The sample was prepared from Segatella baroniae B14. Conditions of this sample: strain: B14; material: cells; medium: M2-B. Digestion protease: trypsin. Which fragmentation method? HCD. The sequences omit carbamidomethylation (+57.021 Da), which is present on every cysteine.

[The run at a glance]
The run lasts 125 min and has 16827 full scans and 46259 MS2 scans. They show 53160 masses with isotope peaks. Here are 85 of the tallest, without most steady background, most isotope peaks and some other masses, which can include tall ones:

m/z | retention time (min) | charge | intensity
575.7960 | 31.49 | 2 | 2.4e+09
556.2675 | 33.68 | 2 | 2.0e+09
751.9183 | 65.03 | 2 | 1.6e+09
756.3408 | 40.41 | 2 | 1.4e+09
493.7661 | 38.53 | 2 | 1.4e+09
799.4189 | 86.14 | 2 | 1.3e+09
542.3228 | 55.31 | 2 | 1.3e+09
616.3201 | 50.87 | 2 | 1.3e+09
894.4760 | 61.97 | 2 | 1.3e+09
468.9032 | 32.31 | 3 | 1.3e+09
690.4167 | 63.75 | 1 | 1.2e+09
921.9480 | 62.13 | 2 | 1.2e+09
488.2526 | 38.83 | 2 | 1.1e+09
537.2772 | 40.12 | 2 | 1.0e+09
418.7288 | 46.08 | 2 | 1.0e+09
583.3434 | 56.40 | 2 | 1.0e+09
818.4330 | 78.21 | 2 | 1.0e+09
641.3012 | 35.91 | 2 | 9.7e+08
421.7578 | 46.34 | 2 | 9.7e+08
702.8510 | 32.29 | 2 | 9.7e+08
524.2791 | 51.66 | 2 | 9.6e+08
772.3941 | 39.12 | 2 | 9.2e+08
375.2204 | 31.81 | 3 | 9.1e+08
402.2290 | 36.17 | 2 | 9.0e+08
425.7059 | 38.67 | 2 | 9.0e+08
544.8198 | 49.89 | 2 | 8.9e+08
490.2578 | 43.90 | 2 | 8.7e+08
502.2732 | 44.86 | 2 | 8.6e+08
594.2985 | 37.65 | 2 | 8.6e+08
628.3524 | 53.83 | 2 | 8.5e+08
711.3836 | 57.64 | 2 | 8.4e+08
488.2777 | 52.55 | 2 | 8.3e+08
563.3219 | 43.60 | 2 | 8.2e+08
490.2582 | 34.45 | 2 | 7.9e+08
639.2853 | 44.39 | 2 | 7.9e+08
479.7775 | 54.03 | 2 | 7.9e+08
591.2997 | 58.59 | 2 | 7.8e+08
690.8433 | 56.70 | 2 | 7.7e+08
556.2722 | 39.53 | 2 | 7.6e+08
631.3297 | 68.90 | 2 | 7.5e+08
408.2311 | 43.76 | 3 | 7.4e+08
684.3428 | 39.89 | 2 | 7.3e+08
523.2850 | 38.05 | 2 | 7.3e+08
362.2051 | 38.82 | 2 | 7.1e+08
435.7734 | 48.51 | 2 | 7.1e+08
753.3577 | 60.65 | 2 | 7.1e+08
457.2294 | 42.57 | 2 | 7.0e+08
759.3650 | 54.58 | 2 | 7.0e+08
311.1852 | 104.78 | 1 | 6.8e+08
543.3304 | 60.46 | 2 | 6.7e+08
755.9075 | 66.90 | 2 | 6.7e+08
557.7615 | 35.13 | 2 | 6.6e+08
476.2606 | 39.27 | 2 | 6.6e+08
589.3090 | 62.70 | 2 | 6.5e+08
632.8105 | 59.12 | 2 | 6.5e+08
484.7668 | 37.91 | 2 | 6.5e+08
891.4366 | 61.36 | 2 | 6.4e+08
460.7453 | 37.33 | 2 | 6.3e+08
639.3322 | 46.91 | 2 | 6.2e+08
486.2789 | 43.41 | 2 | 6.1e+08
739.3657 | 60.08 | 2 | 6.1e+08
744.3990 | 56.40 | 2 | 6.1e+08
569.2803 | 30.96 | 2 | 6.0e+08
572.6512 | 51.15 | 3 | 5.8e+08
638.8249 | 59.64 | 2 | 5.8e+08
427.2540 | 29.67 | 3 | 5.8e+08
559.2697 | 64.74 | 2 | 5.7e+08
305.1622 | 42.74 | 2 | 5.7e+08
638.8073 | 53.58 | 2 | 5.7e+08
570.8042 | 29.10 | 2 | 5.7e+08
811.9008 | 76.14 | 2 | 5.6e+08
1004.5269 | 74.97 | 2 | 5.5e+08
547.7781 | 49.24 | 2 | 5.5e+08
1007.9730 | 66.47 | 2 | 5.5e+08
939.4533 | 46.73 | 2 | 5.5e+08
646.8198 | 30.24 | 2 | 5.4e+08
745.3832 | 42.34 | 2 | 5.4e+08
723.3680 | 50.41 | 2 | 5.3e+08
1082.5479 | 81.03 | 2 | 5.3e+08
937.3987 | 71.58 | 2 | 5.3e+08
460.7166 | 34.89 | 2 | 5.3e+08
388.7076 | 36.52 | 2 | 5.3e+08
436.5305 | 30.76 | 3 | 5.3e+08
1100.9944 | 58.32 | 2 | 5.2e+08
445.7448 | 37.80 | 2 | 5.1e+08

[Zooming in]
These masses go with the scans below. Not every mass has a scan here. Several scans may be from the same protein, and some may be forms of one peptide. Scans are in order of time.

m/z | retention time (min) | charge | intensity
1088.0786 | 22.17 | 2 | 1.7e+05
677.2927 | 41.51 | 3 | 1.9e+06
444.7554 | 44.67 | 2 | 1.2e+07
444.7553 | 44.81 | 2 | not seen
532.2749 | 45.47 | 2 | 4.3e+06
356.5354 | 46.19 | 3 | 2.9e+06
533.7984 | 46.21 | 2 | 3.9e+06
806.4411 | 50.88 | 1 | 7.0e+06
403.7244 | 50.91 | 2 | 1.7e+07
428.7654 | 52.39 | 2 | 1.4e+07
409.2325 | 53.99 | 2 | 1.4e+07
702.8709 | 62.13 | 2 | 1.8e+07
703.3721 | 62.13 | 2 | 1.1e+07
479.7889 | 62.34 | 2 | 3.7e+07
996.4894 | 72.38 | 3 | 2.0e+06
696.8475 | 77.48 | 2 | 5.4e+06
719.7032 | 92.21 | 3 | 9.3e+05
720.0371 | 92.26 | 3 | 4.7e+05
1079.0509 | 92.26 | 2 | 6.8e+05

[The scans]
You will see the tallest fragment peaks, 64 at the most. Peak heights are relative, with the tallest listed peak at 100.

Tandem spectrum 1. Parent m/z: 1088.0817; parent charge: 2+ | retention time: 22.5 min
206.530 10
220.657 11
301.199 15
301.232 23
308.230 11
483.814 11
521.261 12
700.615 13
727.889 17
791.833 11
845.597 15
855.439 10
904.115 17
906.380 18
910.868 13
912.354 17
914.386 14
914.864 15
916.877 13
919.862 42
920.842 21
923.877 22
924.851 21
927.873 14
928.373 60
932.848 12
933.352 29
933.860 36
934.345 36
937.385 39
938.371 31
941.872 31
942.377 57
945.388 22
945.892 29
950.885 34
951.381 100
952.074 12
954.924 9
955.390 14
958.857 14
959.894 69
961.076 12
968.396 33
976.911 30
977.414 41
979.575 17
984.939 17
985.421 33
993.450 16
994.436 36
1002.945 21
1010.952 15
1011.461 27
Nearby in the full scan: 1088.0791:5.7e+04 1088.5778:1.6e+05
Proposed sequence: no reliable match

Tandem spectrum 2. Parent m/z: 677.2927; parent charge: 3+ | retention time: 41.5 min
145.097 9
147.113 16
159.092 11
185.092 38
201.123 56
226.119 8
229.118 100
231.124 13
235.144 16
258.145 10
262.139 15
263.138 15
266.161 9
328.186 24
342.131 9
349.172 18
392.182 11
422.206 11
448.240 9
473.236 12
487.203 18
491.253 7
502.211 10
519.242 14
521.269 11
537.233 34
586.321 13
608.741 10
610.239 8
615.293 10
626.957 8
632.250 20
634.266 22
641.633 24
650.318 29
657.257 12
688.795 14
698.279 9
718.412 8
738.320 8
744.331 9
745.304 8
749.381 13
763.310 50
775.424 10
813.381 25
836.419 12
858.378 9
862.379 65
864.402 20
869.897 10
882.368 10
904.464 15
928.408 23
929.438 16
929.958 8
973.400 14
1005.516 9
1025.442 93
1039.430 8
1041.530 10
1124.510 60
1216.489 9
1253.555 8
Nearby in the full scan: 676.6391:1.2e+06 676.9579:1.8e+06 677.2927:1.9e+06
Proposed sequence: none found
Several fragments fit a peptide of similar m/z: VEVYVEDQEDK [z=2] - 147.113 [y1], 229.118 [b2], 262.139 [y2], 328.186 [b3], 491.253 [b4], 519.242 [y4], 634.266 [y5], 763.310 [y6], 862.379 [y7], 1025.442 [y8], 1124.510 [y9], 1253.555 [y10]

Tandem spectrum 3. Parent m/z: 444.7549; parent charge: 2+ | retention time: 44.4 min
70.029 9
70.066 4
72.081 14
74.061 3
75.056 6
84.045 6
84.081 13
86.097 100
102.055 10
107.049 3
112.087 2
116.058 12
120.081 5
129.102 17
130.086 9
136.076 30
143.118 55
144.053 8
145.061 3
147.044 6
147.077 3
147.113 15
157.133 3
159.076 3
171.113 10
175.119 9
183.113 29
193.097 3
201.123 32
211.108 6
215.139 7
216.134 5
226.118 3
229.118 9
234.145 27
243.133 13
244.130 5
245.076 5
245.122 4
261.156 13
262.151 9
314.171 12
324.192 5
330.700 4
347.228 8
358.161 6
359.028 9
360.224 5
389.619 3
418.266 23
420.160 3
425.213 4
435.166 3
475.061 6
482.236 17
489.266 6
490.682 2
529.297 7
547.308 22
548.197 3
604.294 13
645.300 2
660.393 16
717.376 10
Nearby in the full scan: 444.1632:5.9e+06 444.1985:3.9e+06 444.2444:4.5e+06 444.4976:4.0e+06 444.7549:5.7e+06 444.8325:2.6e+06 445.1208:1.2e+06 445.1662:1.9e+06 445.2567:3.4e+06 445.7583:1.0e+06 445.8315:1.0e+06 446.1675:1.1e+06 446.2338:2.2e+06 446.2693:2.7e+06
Proposed sequence: EVLEAISK [near certain]
From: 1-(5-phosphoribosyl)-5-[(5-phosphoribosylamino)methylideneamino] imidazole-4-carboxamide isomerase (hisA, D8DY86, Segatella baroniae)
Peak labels: 86.097 [L/I immonium], 201.123 [a2], 234.145 [y2], 418.266 [y4], 547.308 [y5], 129.102 [y1-H2O], 660.393 [y6], 147.113 [y1], 72.081 [V immonium], 243.133 [internal-LE], 84.081 [K-NH3 immonium], 314.171 [internal-LEA], 102.055 [a1], 229.118 [b2], 130.086 [y1-NH3], 347.228 [y3], 215.139 [internal-LE-CO], 529.297 [y5-H2O], 211.108 [b2-H2O], 84.045 [E-H2O immonium], 324.192 [b3-H2O], 216.134 [y2-H2O], 330.700 [y6++]

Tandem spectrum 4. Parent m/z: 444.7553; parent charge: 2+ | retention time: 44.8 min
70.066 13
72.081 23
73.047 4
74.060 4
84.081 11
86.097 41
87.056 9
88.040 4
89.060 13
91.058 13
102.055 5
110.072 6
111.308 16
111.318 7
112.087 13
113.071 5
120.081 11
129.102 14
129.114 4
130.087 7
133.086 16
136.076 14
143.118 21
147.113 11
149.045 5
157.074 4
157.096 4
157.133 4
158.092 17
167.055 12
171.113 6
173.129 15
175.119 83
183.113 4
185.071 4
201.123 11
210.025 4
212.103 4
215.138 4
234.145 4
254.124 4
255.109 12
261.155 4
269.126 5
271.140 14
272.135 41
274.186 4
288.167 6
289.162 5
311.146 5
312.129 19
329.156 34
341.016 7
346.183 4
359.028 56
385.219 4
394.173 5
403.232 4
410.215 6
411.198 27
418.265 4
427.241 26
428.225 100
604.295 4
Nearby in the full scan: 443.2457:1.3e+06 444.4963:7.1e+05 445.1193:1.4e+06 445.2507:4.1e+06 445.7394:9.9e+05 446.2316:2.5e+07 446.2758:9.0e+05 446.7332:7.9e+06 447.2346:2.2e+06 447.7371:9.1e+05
The same precursor as scan 3 and at about the same time. Shared peaks include scan 3's y1, y2 and y4.
Proposed sequence: EVLEAISK [very likely]
From: 1-(5-phosphoribosyl)-5-[(5-phosphoribosylamino)methylideneamino] imidazole-4-carboxamide isomerase (hisA, D8DY86, Segatella baroniae)
Peak labels: 86.097 [L/I immonium], 72.081 [V immonium], 129.102 [y1-H2O], 84.081 [K-NH3 immonium], 147.113 [y1], 201.123 [a2], 130.087 [y1-NH3], 102.055 [a1], 234.145 [y2], 418.265 [y4]

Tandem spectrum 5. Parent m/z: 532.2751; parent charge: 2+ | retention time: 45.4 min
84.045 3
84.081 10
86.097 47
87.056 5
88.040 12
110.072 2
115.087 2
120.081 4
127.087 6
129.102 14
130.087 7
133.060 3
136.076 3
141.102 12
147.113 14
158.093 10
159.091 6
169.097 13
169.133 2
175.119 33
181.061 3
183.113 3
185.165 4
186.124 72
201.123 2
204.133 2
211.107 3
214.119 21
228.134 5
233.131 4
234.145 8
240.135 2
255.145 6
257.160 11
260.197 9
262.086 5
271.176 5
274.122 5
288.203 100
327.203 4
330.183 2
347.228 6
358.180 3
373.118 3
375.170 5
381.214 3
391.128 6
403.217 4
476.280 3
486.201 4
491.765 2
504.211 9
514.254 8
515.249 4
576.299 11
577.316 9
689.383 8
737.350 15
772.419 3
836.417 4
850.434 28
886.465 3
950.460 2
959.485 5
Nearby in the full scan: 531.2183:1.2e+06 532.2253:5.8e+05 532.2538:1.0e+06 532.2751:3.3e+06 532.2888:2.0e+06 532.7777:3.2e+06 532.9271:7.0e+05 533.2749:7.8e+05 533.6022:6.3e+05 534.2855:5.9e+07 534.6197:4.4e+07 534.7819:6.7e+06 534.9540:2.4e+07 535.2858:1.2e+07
Proposed sequence: NVLCTEISK [very likely]
From: 1-(5-phosphoribosyl)-5-[(5-phosphoribosylamino)methylideneamino] imidazole-4-carboxamide isomerase (hisA, D8DY86, Segatella baroniae)
Peak labels: 186.124 [a2], 86.097 [L/I immonium], 850.434 [y7], 214.119 [b2], 737.350 [y6], 129.102 [y1-H2O], 147.113 [y1], 84.081 [K-NH3 immonium], 504.211 [internal-LCTE], 577.316 [y5], 234.145 [y2], 130.087 [y1-NH3], 347.228 [y3], 391.128 [internal-CTE], 375.170 [internal-LCT], 87.056 [a1], 327.203 [b3], 84.045 [E-H2O immonium], 373.118 [internal-CTE-H2O]

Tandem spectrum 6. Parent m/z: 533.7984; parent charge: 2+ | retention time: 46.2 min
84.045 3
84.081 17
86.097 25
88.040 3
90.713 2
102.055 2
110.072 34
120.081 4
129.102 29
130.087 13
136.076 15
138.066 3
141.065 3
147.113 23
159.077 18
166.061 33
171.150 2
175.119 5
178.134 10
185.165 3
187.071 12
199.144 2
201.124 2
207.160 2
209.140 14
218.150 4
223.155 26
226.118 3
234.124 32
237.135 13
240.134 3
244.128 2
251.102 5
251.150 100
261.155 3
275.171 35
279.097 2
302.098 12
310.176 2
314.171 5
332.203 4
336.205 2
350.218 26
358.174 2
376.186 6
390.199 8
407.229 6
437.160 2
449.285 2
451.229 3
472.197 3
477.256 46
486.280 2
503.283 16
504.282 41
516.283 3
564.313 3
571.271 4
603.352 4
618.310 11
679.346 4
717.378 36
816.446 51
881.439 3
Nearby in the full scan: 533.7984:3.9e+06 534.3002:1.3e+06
Proposed sequence: LHVVDLDGAK [near certain]
From: 1-(5-phosphoribosyl)-5-[(5-phosphoribosylamino)methylideneamino] imidazole-4-carboxamide isomerase (hisA, D8DY86, Segatella baroniae)
Peak labels: 251.150 [b2], 816.446 [y8], 477.256 [y9++], 717.378 [y7], 275.171 [y3], 110.072 [H immonium], 129.102 [y1-H2O], 350.218 [b3], 223.155 [a2], 86.097 [L/I immonium], 147.113 [y1], 84.081 [K-NH3 immonium], 503.283 [y5], 209.140 [internal-HV-CO], 237.135 [internal-HV], 130.087 [y1-NH3], 618.310 [y6], 390.199 [y4], 314.171 [internal-VVD], 218.150 [y2], 564.313 [b5], 88.040 [D immonium], 451.229 [internal-HVVD], 199.144 [internal-VV], 201.124 [y2-NH3], 171.150 [internal-VV-CO], 449.285 [b4], 336.205 [internal-HVV]

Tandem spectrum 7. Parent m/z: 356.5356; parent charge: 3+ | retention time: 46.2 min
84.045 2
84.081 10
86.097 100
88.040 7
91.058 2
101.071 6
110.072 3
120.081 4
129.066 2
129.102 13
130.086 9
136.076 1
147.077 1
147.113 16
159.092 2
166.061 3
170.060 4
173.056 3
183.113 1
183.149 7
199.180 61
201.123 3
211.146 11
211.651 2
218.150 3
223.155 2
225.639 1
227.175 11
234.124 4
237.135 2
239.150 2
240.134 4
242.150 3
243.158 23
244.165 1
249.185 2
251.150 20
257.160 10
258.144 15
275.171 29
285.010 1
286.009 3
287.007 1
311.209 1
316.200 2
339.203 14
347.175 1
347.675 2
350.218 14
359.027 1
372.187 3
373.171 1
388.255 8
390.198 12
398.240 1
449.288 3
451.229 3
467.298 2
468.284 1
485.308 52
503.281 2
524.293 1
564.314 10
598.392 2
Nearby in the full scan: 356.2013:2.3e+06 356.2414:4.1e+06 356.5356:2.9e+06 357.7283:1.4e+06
Proposed sequence: LHVVDLDGAK via the M+1 peak [near certain]
From: 1-(5-phosphoribosyl)-5-[(5-phosphoribosylamino)methylideneamino] imidazole-4-carboxamide isomerase (hisA, D8DY86, Segatella baroniae)
Peak labels: 86.097 [L/I immonium], 275.171 [y3], 251.150 [b2], 147.113 [y1], 258.144 [y3-NH3], 350.218 [b3], 339.203 [b6++], 129.102 [y1-H2O], 390.198 [y4], 84.081 [K-NH3 immonium], 257.160 [y3-H2O], 564.314 [b5], 130.086 [y1-NH3], 88.040 [D immonium], 101.071 [internal-GA-CO], 372.187 [y4-H2O], 218.150 [y2], 110.072 [H immonium], 449.288 [b4], 451.229 [internal-HVVD], 173.056 [internal-DG], 201.123 [y2-NH3], 237.135 [internal-HV], 223.155 [a2], 503.281 [y5], 129.066 [internal-GA], 373.171 [y4-NH3]

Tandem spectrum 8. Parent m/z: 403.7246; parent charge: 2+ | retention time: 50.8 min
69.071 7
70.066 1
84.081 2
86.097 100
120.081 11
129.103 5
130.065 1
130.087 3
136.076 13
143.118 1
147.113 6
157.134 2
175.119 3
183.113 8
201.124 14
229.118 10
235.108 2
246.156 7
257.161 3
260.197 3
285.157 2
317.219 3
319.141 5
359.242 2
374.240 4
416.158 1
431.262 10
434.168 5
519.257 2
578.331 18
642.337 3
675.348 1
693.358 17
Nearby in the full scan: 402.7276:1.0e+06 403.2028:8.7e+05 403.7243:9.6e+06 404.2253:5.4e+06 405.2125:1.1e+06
Proposed sequence: IDFGGGIK [near certain]
From: 1-(5-phosphoribosyl)-5-[(5-phosphoribosylamino)methylideneamino] imidazole-4-carboxamide isomerase (hisA, D8DY86, Segatella baroniae)
Peak labels: 86.097 [L/I immonium], 578.331 [y6], 693.358 [y7], 201.124 [a2], 120.081 [F immonium], 229.118 [b2], 431.262 [y5], 147.113 [y1], 129.103 [y1-H2O], 319.141 [internal-FGGG], 374.240 [y4], 130.087 [y1-NH3], 260.197 [y2], 317.219 [y3], 84.081 [K-NH3 immonium], 285.157 [internal-GGGI], 675.348 [y7-H2O]

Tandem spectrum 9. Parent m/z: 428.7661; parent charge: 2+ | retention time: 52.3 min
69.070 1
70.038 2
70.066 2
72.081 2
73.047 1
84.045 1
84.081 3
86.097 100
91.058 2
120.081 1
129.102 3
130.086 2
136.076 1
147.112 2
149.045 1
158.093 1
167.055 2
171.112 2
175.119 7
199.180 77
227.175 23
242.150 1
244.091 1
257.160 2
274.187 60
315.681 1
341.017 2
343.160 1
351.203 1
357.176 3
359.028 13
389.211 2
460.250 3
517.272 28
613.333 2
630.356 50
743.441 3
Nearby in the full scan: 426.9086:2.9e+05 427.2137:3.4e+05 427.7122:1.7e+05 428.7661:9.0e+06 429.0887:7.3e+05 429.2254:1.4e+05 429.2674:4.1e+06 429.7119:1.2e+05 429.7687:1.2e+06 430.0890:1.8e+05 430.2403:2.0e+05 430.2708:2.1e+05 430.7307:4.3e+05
Proposed sequence: LILGADVR [near certain]
From: 1-(5-phosphoribosyl)-5-[(5-phosphoribosylamino)methylideneamino] imidazole-4-carboxamide isomerase (hisA, D8DY86, Segatella baroniae)
Peak labels: 86.097 [L/I immonium], 199.180 [a2], 274.187 [y2], 630.356 [y6], 517.272 [y5], 227.175 [b2], 175.119 [y1], 743.441 [y7], 460.250 [y4], 357.176 [internal-LGAD], 257.160 [y2-NH3], 171.112 [internal-LG], 72.081 [V immonium], 389.211 [y3], 613.333 [y6-NH3], 158.093 [y1-NH3], 343.160 [internal-GADV], 244.091 [internal-GAD], 315.681 [y6++], 242.150 [internal-LGA]

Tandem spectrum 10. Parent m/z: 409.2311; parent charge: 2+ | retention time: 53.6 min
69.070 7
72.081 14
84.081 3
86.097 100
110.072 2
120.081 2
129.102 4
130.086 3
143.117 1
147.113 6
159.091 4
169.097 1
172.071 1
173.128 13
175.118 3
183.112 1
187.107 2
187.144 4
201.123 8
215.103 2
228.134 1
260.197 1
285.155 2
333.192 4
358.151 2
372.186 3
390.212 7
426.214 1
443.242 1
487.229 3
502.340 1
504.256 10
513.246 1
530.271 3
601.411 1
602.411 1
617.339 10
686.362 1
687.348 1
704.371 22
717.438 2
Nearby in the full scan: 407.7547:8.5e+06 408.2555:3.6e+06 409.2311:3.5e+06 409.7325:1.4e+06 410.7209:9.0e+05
Proposed sequence: ISINGWK [near certain]
From: 1-(5-phosphoribosyl)-5-[(5-phosphoribosylamino)methylideneamino] imidazole-4-carboxamide isomerase (hisA, D8DY86, Segatella baroniae)
Peak labels: 86.097 [L/I immonium], 704.371 [y6], 173.128 [a2], 504.256 [y4], 617.339 [y5], 201.123 [b2], 390.212 [y3], 147.113 [y1], 333.192 [y2], 129.102 [y1-H2O], 159.091 [W immonium], 84.081 [K-NH3 immonium], 487.229 [y4-NH3], 130.086 [y1-NH3], 372.186 [internal-SING], 358.151 [internal-NGW], 285.155 [internal-ING], 687.348 [y6-NH3], 183.112 [b2-H2O], 228.134 [internal-IN], 172.071 [internal-NG], 686.362 [y6-H2O]

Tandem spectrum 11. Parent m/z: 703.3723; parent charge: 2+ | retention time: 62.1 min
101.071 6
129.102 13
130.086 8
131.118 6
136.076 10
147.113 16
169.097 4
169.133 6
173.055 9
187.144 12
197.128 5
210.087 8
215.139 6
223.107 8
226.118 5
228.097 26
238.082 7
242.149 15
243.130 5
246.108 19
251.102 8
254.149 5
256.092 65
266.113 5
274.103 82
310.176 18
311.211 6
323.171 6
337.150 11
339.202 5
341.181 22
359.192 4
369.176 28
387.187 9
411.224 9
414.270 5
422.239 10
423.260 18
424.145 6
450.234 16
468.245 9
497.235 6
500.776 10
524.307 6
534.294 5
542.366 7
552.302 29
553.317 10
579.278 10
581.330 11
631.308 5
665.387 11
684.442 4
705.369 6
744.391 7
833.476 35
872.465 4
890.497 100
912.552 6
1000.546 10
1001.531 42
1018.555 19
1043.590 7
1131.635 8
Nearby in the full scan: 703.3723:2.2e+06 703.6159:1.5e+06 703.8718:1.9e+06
Proposed sequence: DGTLQGPAIELYK via the M+1 peak [near certain]
From: 1-(5-phosphoribosyl)-5-[(5-phosphoribosylamino)methylideneamino] imidazole-4-carboxamide isomerase (hisA, D8DY86, Segatella baroniae)
Peak labels: 890.497 [y8], 274.103 [b3], 256.092 [b3-H2O], 1001.531 [y9-NH3], 833.476 [y7], 552.302 [y4], 369.176 [b4-H2O], 1018.555 [y9], 246.108 [a3], 423.260 [y3], 310.176 [y2], 147.113 [y1], 242.149 [internal-LQ], 129.102 [y1-H2O], 187.144 [internal-TL-CO], 665.387 [y5], 500.776 [y9-H2O++], 1000.546 [y9-H2O], 136.076 [Y immonium], 387.187 [b4], 411.224 [internal-PAIE], 173.055 [b2], 130.086 [y1-NH3], 1131.635 [y10], 524.307 [internal-PAIEL], 497.235 [b5-H2O], 101.071 [Q immonium], 215.139 [internal-TL], 226.118 [internal-GPA], 534.294 [y4-H2O], 197.128 [internal-TL-H2O], 339.202 [internal-GPAI], 359.192 [a4], 169.097 [internal-PA]

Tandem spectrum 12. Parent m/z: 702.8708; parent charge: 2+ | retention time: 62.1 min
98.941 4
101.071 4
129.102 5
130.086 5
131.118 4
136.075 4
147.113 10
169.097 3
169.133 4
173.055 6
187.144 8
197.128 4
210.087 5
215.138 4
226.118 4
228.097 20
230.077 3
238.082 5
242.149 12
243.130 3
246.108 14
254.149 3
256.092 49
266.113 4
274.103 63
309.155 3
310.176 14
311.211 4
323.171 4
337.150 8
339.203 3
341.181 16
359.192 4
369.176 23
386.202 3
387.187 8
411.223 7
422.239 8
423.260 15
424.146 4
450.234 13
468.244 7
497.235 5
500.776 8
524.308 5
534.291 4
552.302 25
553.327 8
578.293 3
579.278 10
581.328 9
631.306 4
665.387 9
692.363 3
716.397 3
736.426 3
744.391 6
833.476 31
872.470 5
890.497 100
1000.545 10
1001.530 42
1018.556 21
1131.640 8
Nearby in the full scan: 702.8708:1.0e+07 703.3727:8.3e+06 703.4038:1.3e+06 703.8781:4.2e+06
Proposed sequence: DGTLQGPAIELYK [near certain]
From: 1-(5-phosphoribosyl)-5-[(5-phosphoribosylamino)methylideneamino] imidazole-4-carboxamide isomerase (hisA, D8DY86, Segatella baroniae)
Peak labels: 890.497 [y8], 274.103 [b3], 256.092 [b3-H2O], 1001.530 [y9-NH3], 833.476 [y7], 552.302 [y4], 369.176 [b4-H2O], 1018.556 [y9], 423.260 [y3], 246.108 [a3], 310.176 [y2], 242.149 [internal-LQ], 1000.545 [y9-H2O], 147.113 [y1], 665.387 [y5], 1131.640 [y10], 500.776 [y9-H2O++], 187.144 [internal-TL-CO], 387.187 [b4], 411.223 [internal-PAIE], 173.055 [b2], 129.102 [y1-H2O], 524.308 [internal-PAIEL], 130.086 [y1-NH3], 497.235 [b5-H2O], 136.075 [Y immonium], 534.291 [y4-H2O], 359.192 [a4], 226.118 [internal-GPA], 101.071 [Q immonium], 215.138 [internal-TL], 197.128 [internal-TL-H2O], 339.203 [internal-GPAI], 736.426 [y6], 169.097 [internal-PA]

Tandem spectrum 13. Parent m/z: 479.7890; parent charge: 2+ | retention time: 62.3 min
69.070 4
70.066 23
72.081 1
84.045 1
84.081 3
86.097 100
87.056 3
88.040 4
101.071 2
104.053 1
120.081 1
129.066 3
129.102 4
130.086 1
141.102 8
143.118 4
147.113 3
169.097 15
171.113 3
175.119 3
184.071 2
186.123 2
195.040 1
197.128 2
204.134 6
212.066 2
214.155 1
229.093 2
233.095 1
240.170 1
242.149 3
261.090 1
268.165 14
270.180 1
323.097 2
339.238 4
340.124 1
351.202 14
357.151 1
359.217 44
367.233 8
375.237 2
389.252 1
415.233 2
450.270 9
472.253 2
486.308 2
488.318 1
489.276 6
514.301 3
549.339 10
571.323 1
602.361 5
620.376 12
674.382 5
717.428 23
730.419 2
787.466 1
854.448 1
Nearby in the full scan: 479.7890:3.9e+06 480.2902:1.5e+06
Proposed sequence: AGIPAVVFGK [near certain]
From: 1-(5-phosphoribosyl)-5-[(5-phosphoribosylamino)methylideneamino] imidazole-4-carboxamide isomerase (hisA, D8DY86, Segatella baroniae)
Peak labels: 86.097 [L/I immonium], 359.217 [y7++], 717.428 [y7], 70.066 [P immonium], 169.097 [internal-PA], 351.202 [y3], 268.165 [internal-GIP], 620.376 [y6], 549.339 [y5], 450.270 [y4], 141.102 [internal-PA-CO], 367.233 [internal-PAVV], 204.134 [y2], 129.102 [y1-H2O], 143.118 [internal-GI-CO], 147.113 [y1], 514.301 [internal-PAVVF], 242.149 [b3], 129.066 [b2], 171.113 [internal-GI], 84.081 [K-NH3 immonium], 186.123 [y2-H2O], 101.071 [a2], 130.086 [y1-NH3], 214.155 [a3], 270.180 [internal-AVV], 72.081 [V immonium], 571.323 [internal-PAVVFG], 120.081 [F immonium]

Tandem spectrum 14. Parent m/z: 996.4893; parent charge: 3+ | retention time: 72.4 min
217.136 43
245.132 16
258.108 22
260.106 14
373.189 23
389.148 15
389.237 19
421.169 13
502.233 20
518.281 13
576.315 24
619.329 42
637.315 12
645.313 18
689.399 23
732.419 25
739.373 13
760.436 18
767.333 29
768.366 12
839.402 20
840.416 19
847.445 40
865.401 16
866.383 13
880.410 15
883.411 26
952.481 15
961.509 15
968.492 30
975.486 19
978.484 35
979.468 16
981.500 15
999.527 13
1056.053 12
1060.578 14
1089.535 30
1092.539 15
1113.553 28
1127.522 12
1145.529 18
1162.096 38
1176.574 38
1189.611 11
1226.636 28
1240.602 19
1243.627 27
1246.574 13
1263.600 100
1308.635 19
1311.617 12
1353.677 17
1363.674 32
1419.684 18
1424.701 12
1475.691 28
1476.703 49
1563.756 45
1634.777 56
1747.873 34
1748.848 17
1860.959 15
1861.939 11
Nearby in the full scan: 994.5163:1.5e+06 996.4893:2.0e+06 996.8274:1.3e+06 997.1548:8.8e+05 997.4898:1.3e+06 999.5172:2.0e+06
Proposed sequence: IMQEYPDLHLIASGGVSSNQDITELEK [near certain]
From: 1-(5-phosphoribosyl)-5-[(5-phosphoribosylamino)methylideneamino] imidazole-4-carboxamide isomerase (hisA, D8DY86, Segatella baroniae)
Peak labels: 1263.600 [y11], 1634.777 [y16], 1476.703 [y14], 1563.756 [y15], 217.136 [a2], 619.329 [y5], 847.445 [y7], 1162.096 [y22++], 1176.574 [y10], 1747.873 [y17], 1363.674 [y25-NH3++], 1089.535 [y9], 1113.553 [y21++], 1243.627 [y23++], 732.419 [y6], 576.315 [internal-PDLHL], 373.189 [b3], 689.399 [internal-PDLHLI], 258.108 [internal-QE], 502.233 [b4], 975.486 [y8], 1240.602 [b10], 389.237 [y3], 1419.684 [y13], 1353.677 [b11], 245.132 [b2], 389.148 [internal-MQE], 1860.959 [y18], 260.106 [internal-MQ], 1246.574 [y11-NH3], 421.169 [internal-QEY], 999.527 [y19++], 518.281 [y4], 1127.522 [b9], 1424.701 [b12], 1056.053 [y20++]

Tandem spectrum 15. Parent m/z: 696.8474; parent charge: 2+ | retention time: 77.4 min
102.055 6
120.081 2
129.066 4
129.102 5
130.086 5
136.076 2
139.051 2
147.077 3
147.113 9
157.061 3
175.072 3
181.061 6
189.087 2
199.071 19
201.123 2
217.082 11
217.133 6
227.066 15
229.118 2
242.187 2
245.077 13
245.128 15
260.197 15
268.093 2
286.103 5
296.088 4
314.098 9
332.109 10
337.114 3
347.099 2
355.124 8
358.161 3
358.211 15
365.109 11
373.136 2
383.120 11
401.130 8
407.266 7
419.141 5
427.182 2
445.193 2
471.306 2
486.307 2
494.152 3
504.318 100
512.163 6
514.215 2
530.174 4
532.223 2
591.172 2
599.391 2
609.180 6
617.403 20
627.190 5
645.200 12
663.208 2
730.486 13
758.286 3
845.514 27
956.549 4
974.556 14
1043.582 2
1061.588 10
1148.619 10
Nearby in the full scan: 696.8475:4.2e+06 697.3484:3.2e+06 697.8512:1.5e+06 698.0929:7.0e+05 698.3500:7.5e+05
Proposed sequence: EDSSEDLLPFLK [near certain]
From: 1-(5-phosphoribosyl)-5-[(5-phosphoribosylamino)methylideneamino] imidazole-4-carboxamide isomerase (hisA, D8DY86, Segatella baroniae)
Peak labels: 504.318 [y4], 845.514 [y7], 617.403 [y5], 227.066 [b2-H2O], 260.197 [y2], 358.211 [internal-LPF], 245.128 [internal-PF], 974.556 [y8], 730.486 [y6], 245.077 [b2], 645.200 [b6-H2O], 217.082 [a2], 1061.588 [y9], 1148.619 [y10], 332.109 [b3], 147.113 [y1], 314.098 [b3-H2O], 401.130 [b4-H2O], 407.266 [y3], 217.133 [internal-PF-CO], 102.055 [a1], 130.086 [y1-NH3], 419.141 [b4], 129.102 [y1-H2O], 530.174 [b5-H2O], 956.549 [y8-H2O], 157.061 [internal-SS-H2O], 147.077 [internal-SS-CO], 175.072 [internal-SS], 358.161 [internal-EDL], 758.286 [b7-H2O], 229.118 [internal-DL], 242.187 [y2-H2O], 120.081 [F immonium], 445.193 [internal-SEDL], 486.307 [y4-H2O], 201.123 [internal-DL-CO], 1043.582 [y9-H2O], 663.208 [b6]

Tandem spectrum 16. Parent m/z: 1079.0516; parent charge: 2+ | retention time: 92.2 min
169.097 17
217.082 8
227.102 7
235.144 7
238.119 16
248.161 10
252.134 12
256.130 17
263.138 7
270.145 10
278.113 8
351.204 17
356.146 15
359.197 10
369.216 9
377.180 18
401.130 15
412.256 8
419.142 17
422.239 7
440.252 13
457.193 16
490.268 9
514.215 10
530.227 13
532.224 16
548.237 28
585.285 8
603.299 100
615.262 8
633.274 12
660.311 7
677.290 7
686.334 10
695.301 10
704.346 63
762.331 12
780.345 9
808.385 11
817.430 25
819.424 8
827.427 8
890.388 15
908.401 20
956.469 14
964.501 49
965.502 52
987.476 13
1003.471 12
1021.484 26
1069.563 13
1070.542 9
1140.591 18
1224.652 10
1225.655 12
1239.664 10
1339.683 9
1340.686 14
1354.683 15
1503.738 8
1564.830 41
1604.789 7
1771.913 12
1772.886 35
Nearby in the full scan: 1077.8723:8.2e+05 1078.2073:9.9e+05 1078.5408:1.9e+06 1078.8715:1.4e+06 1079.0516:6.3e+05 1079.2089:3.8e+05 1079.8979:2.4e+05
Proposed sequence: VYNTNPIDVALEFESLGFK via the M+1 peak [near certain]
From: 1-(5-phosphoribosyl)-5-[(5-phosphoribosylamino)methylideneamino] imidazole-4-carboxamide isomerase (hisA, D8DY86, Segatella baroniae)
Peak labels: 1564.830 [y14], 1140.591 [y10], 377.180 [b3], 351.204 [y3], 1354.683 [y12], 956.469 [y8], 1069.563 [y9], 1239.664 [y11], 827.427 [y7], 235.144 [a2], 263.138 [b2]

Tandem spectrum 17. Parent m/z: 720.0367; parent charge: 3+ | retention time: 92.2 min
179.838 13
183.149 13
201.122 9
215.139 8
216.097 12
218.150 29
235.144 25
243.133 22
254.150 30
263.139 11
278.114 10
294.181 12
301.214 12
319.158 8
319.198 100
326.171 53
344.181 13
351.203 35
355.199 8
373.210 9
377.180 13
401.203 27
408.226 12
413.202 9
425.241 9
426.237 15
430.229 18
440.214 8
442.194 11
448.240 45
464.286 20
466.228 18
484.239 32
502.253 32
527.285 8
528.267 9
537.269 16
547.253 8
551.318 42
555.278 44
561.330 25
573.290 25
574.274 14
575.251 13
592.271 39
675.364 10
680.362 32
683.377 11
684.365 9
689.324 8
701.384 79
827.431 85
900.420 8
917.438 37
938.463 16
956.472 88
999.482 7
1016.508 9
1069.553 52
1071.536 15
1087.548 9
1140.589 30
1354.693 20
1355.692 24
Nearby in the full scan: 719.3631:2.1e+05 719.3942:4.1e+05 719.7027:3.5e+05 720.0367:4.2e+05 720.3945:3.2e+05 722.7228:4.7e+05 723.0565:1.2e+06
Proposed sequence: VYNTNPIDVALEFESLGFK via the M+2 peak [near certain]
From: 1-(5-phosphoribosyl)-5-[(5-phosphoribosylamino)methylideneamino] imidazole-4-carboxamide isomerase (hisA, D8DY86, Segatella baroniae)
Peak labels: 956.472 [y8], 827.431 [y7], 326.171 [internal-PID], 1069.553 [y9], 551.318 [y5], 592.271 [b5], 917.438 [b8], 351.203 [y3], 680.362 [y6], 1140.589 [y10], 235.144 [a2], 1355.692 [y12 isotope], 243.133 [internal-LE], 464.286 [y4], 1354.693 [y12], 938.463 [y8-H2O], 426.237 [internal-TNPI], 377.180 [b3], 575.251 [b5-NH3], 294.181 [y2], 216.097 [internal-NT], 263.139 [b2], 278.114 [internal-YN], 1016.508 [b9], 201.122 [internal-SL], 425.241 [internal-PIDV], 1087.548 [b10], 900.420 [b8-NH3], 440.214 [internal-NPID], 215.139 [internal-LE-CO], 689.324 [b6], 999.482 [b9-NH3]

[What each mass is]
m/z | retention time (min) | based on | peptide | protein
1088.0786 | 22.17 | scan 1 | unassigned | -
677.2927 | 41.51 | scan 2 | unassigned | -
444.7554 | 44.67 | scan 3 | EVLEAISK | hisA
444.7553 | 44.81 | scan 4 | EVLEAISK | hisA
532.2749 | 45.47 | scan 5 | NVLCTEISK | hisA
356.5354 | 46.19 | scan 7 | LHVVDLDGAK via the M+1 peak | hisA
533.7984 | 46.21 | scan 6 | LHVVDLDGAK | hisA
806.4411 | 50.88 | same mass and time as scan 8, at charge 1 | IDFGGGIK | hisA
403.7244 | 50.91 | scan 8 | IDFGGGIK | hisA
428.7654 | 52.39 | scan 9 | LILGADVR | hisA
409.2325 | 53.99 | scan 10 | ISINGWK | hisA
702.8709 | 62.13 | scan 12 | DGTLQGPAIELYK | hisA
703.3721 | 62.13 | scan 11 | DGTLQGPAIELYK via the M+1 peak | hisA
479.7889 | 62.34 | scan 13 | AGIPAVVFGK | hisA
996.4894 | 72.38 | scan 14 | IMQEYPDLHLIASGGVSSNQDITELEK | hisA
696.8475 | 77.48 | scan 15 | EDSSEDLLPFLK | hisA
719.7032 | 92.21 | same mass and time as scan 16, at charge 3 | VYNTNPIDVALEFESLGFK via the M+1 peak | hisA
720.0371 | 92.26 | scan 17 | VYNTNPIDVALEFESLGFK via the M+2 peak | hisA
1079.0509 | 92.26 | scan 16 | VYNTNPIDVALEFESLGFK via the M+1 peak | hisA

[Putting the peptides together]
- Scans 3, 4, 5, 6, 7, 8, 9, 10, 11, 12, 13, 14, 15, 16 and 17: 11 peptides of 1-(5-phosphoribosyl)-5-[(5-phosphoribosylamino)methylideneamino] imidazole-4-carboxamide isomerase (hisA, D8DY86, Segatella baroniae). These scans cover residues 31-49, 51-60, 68-75, 81-88, 129-136, 140-158, 167-188 and 190-226 of its 242 residues.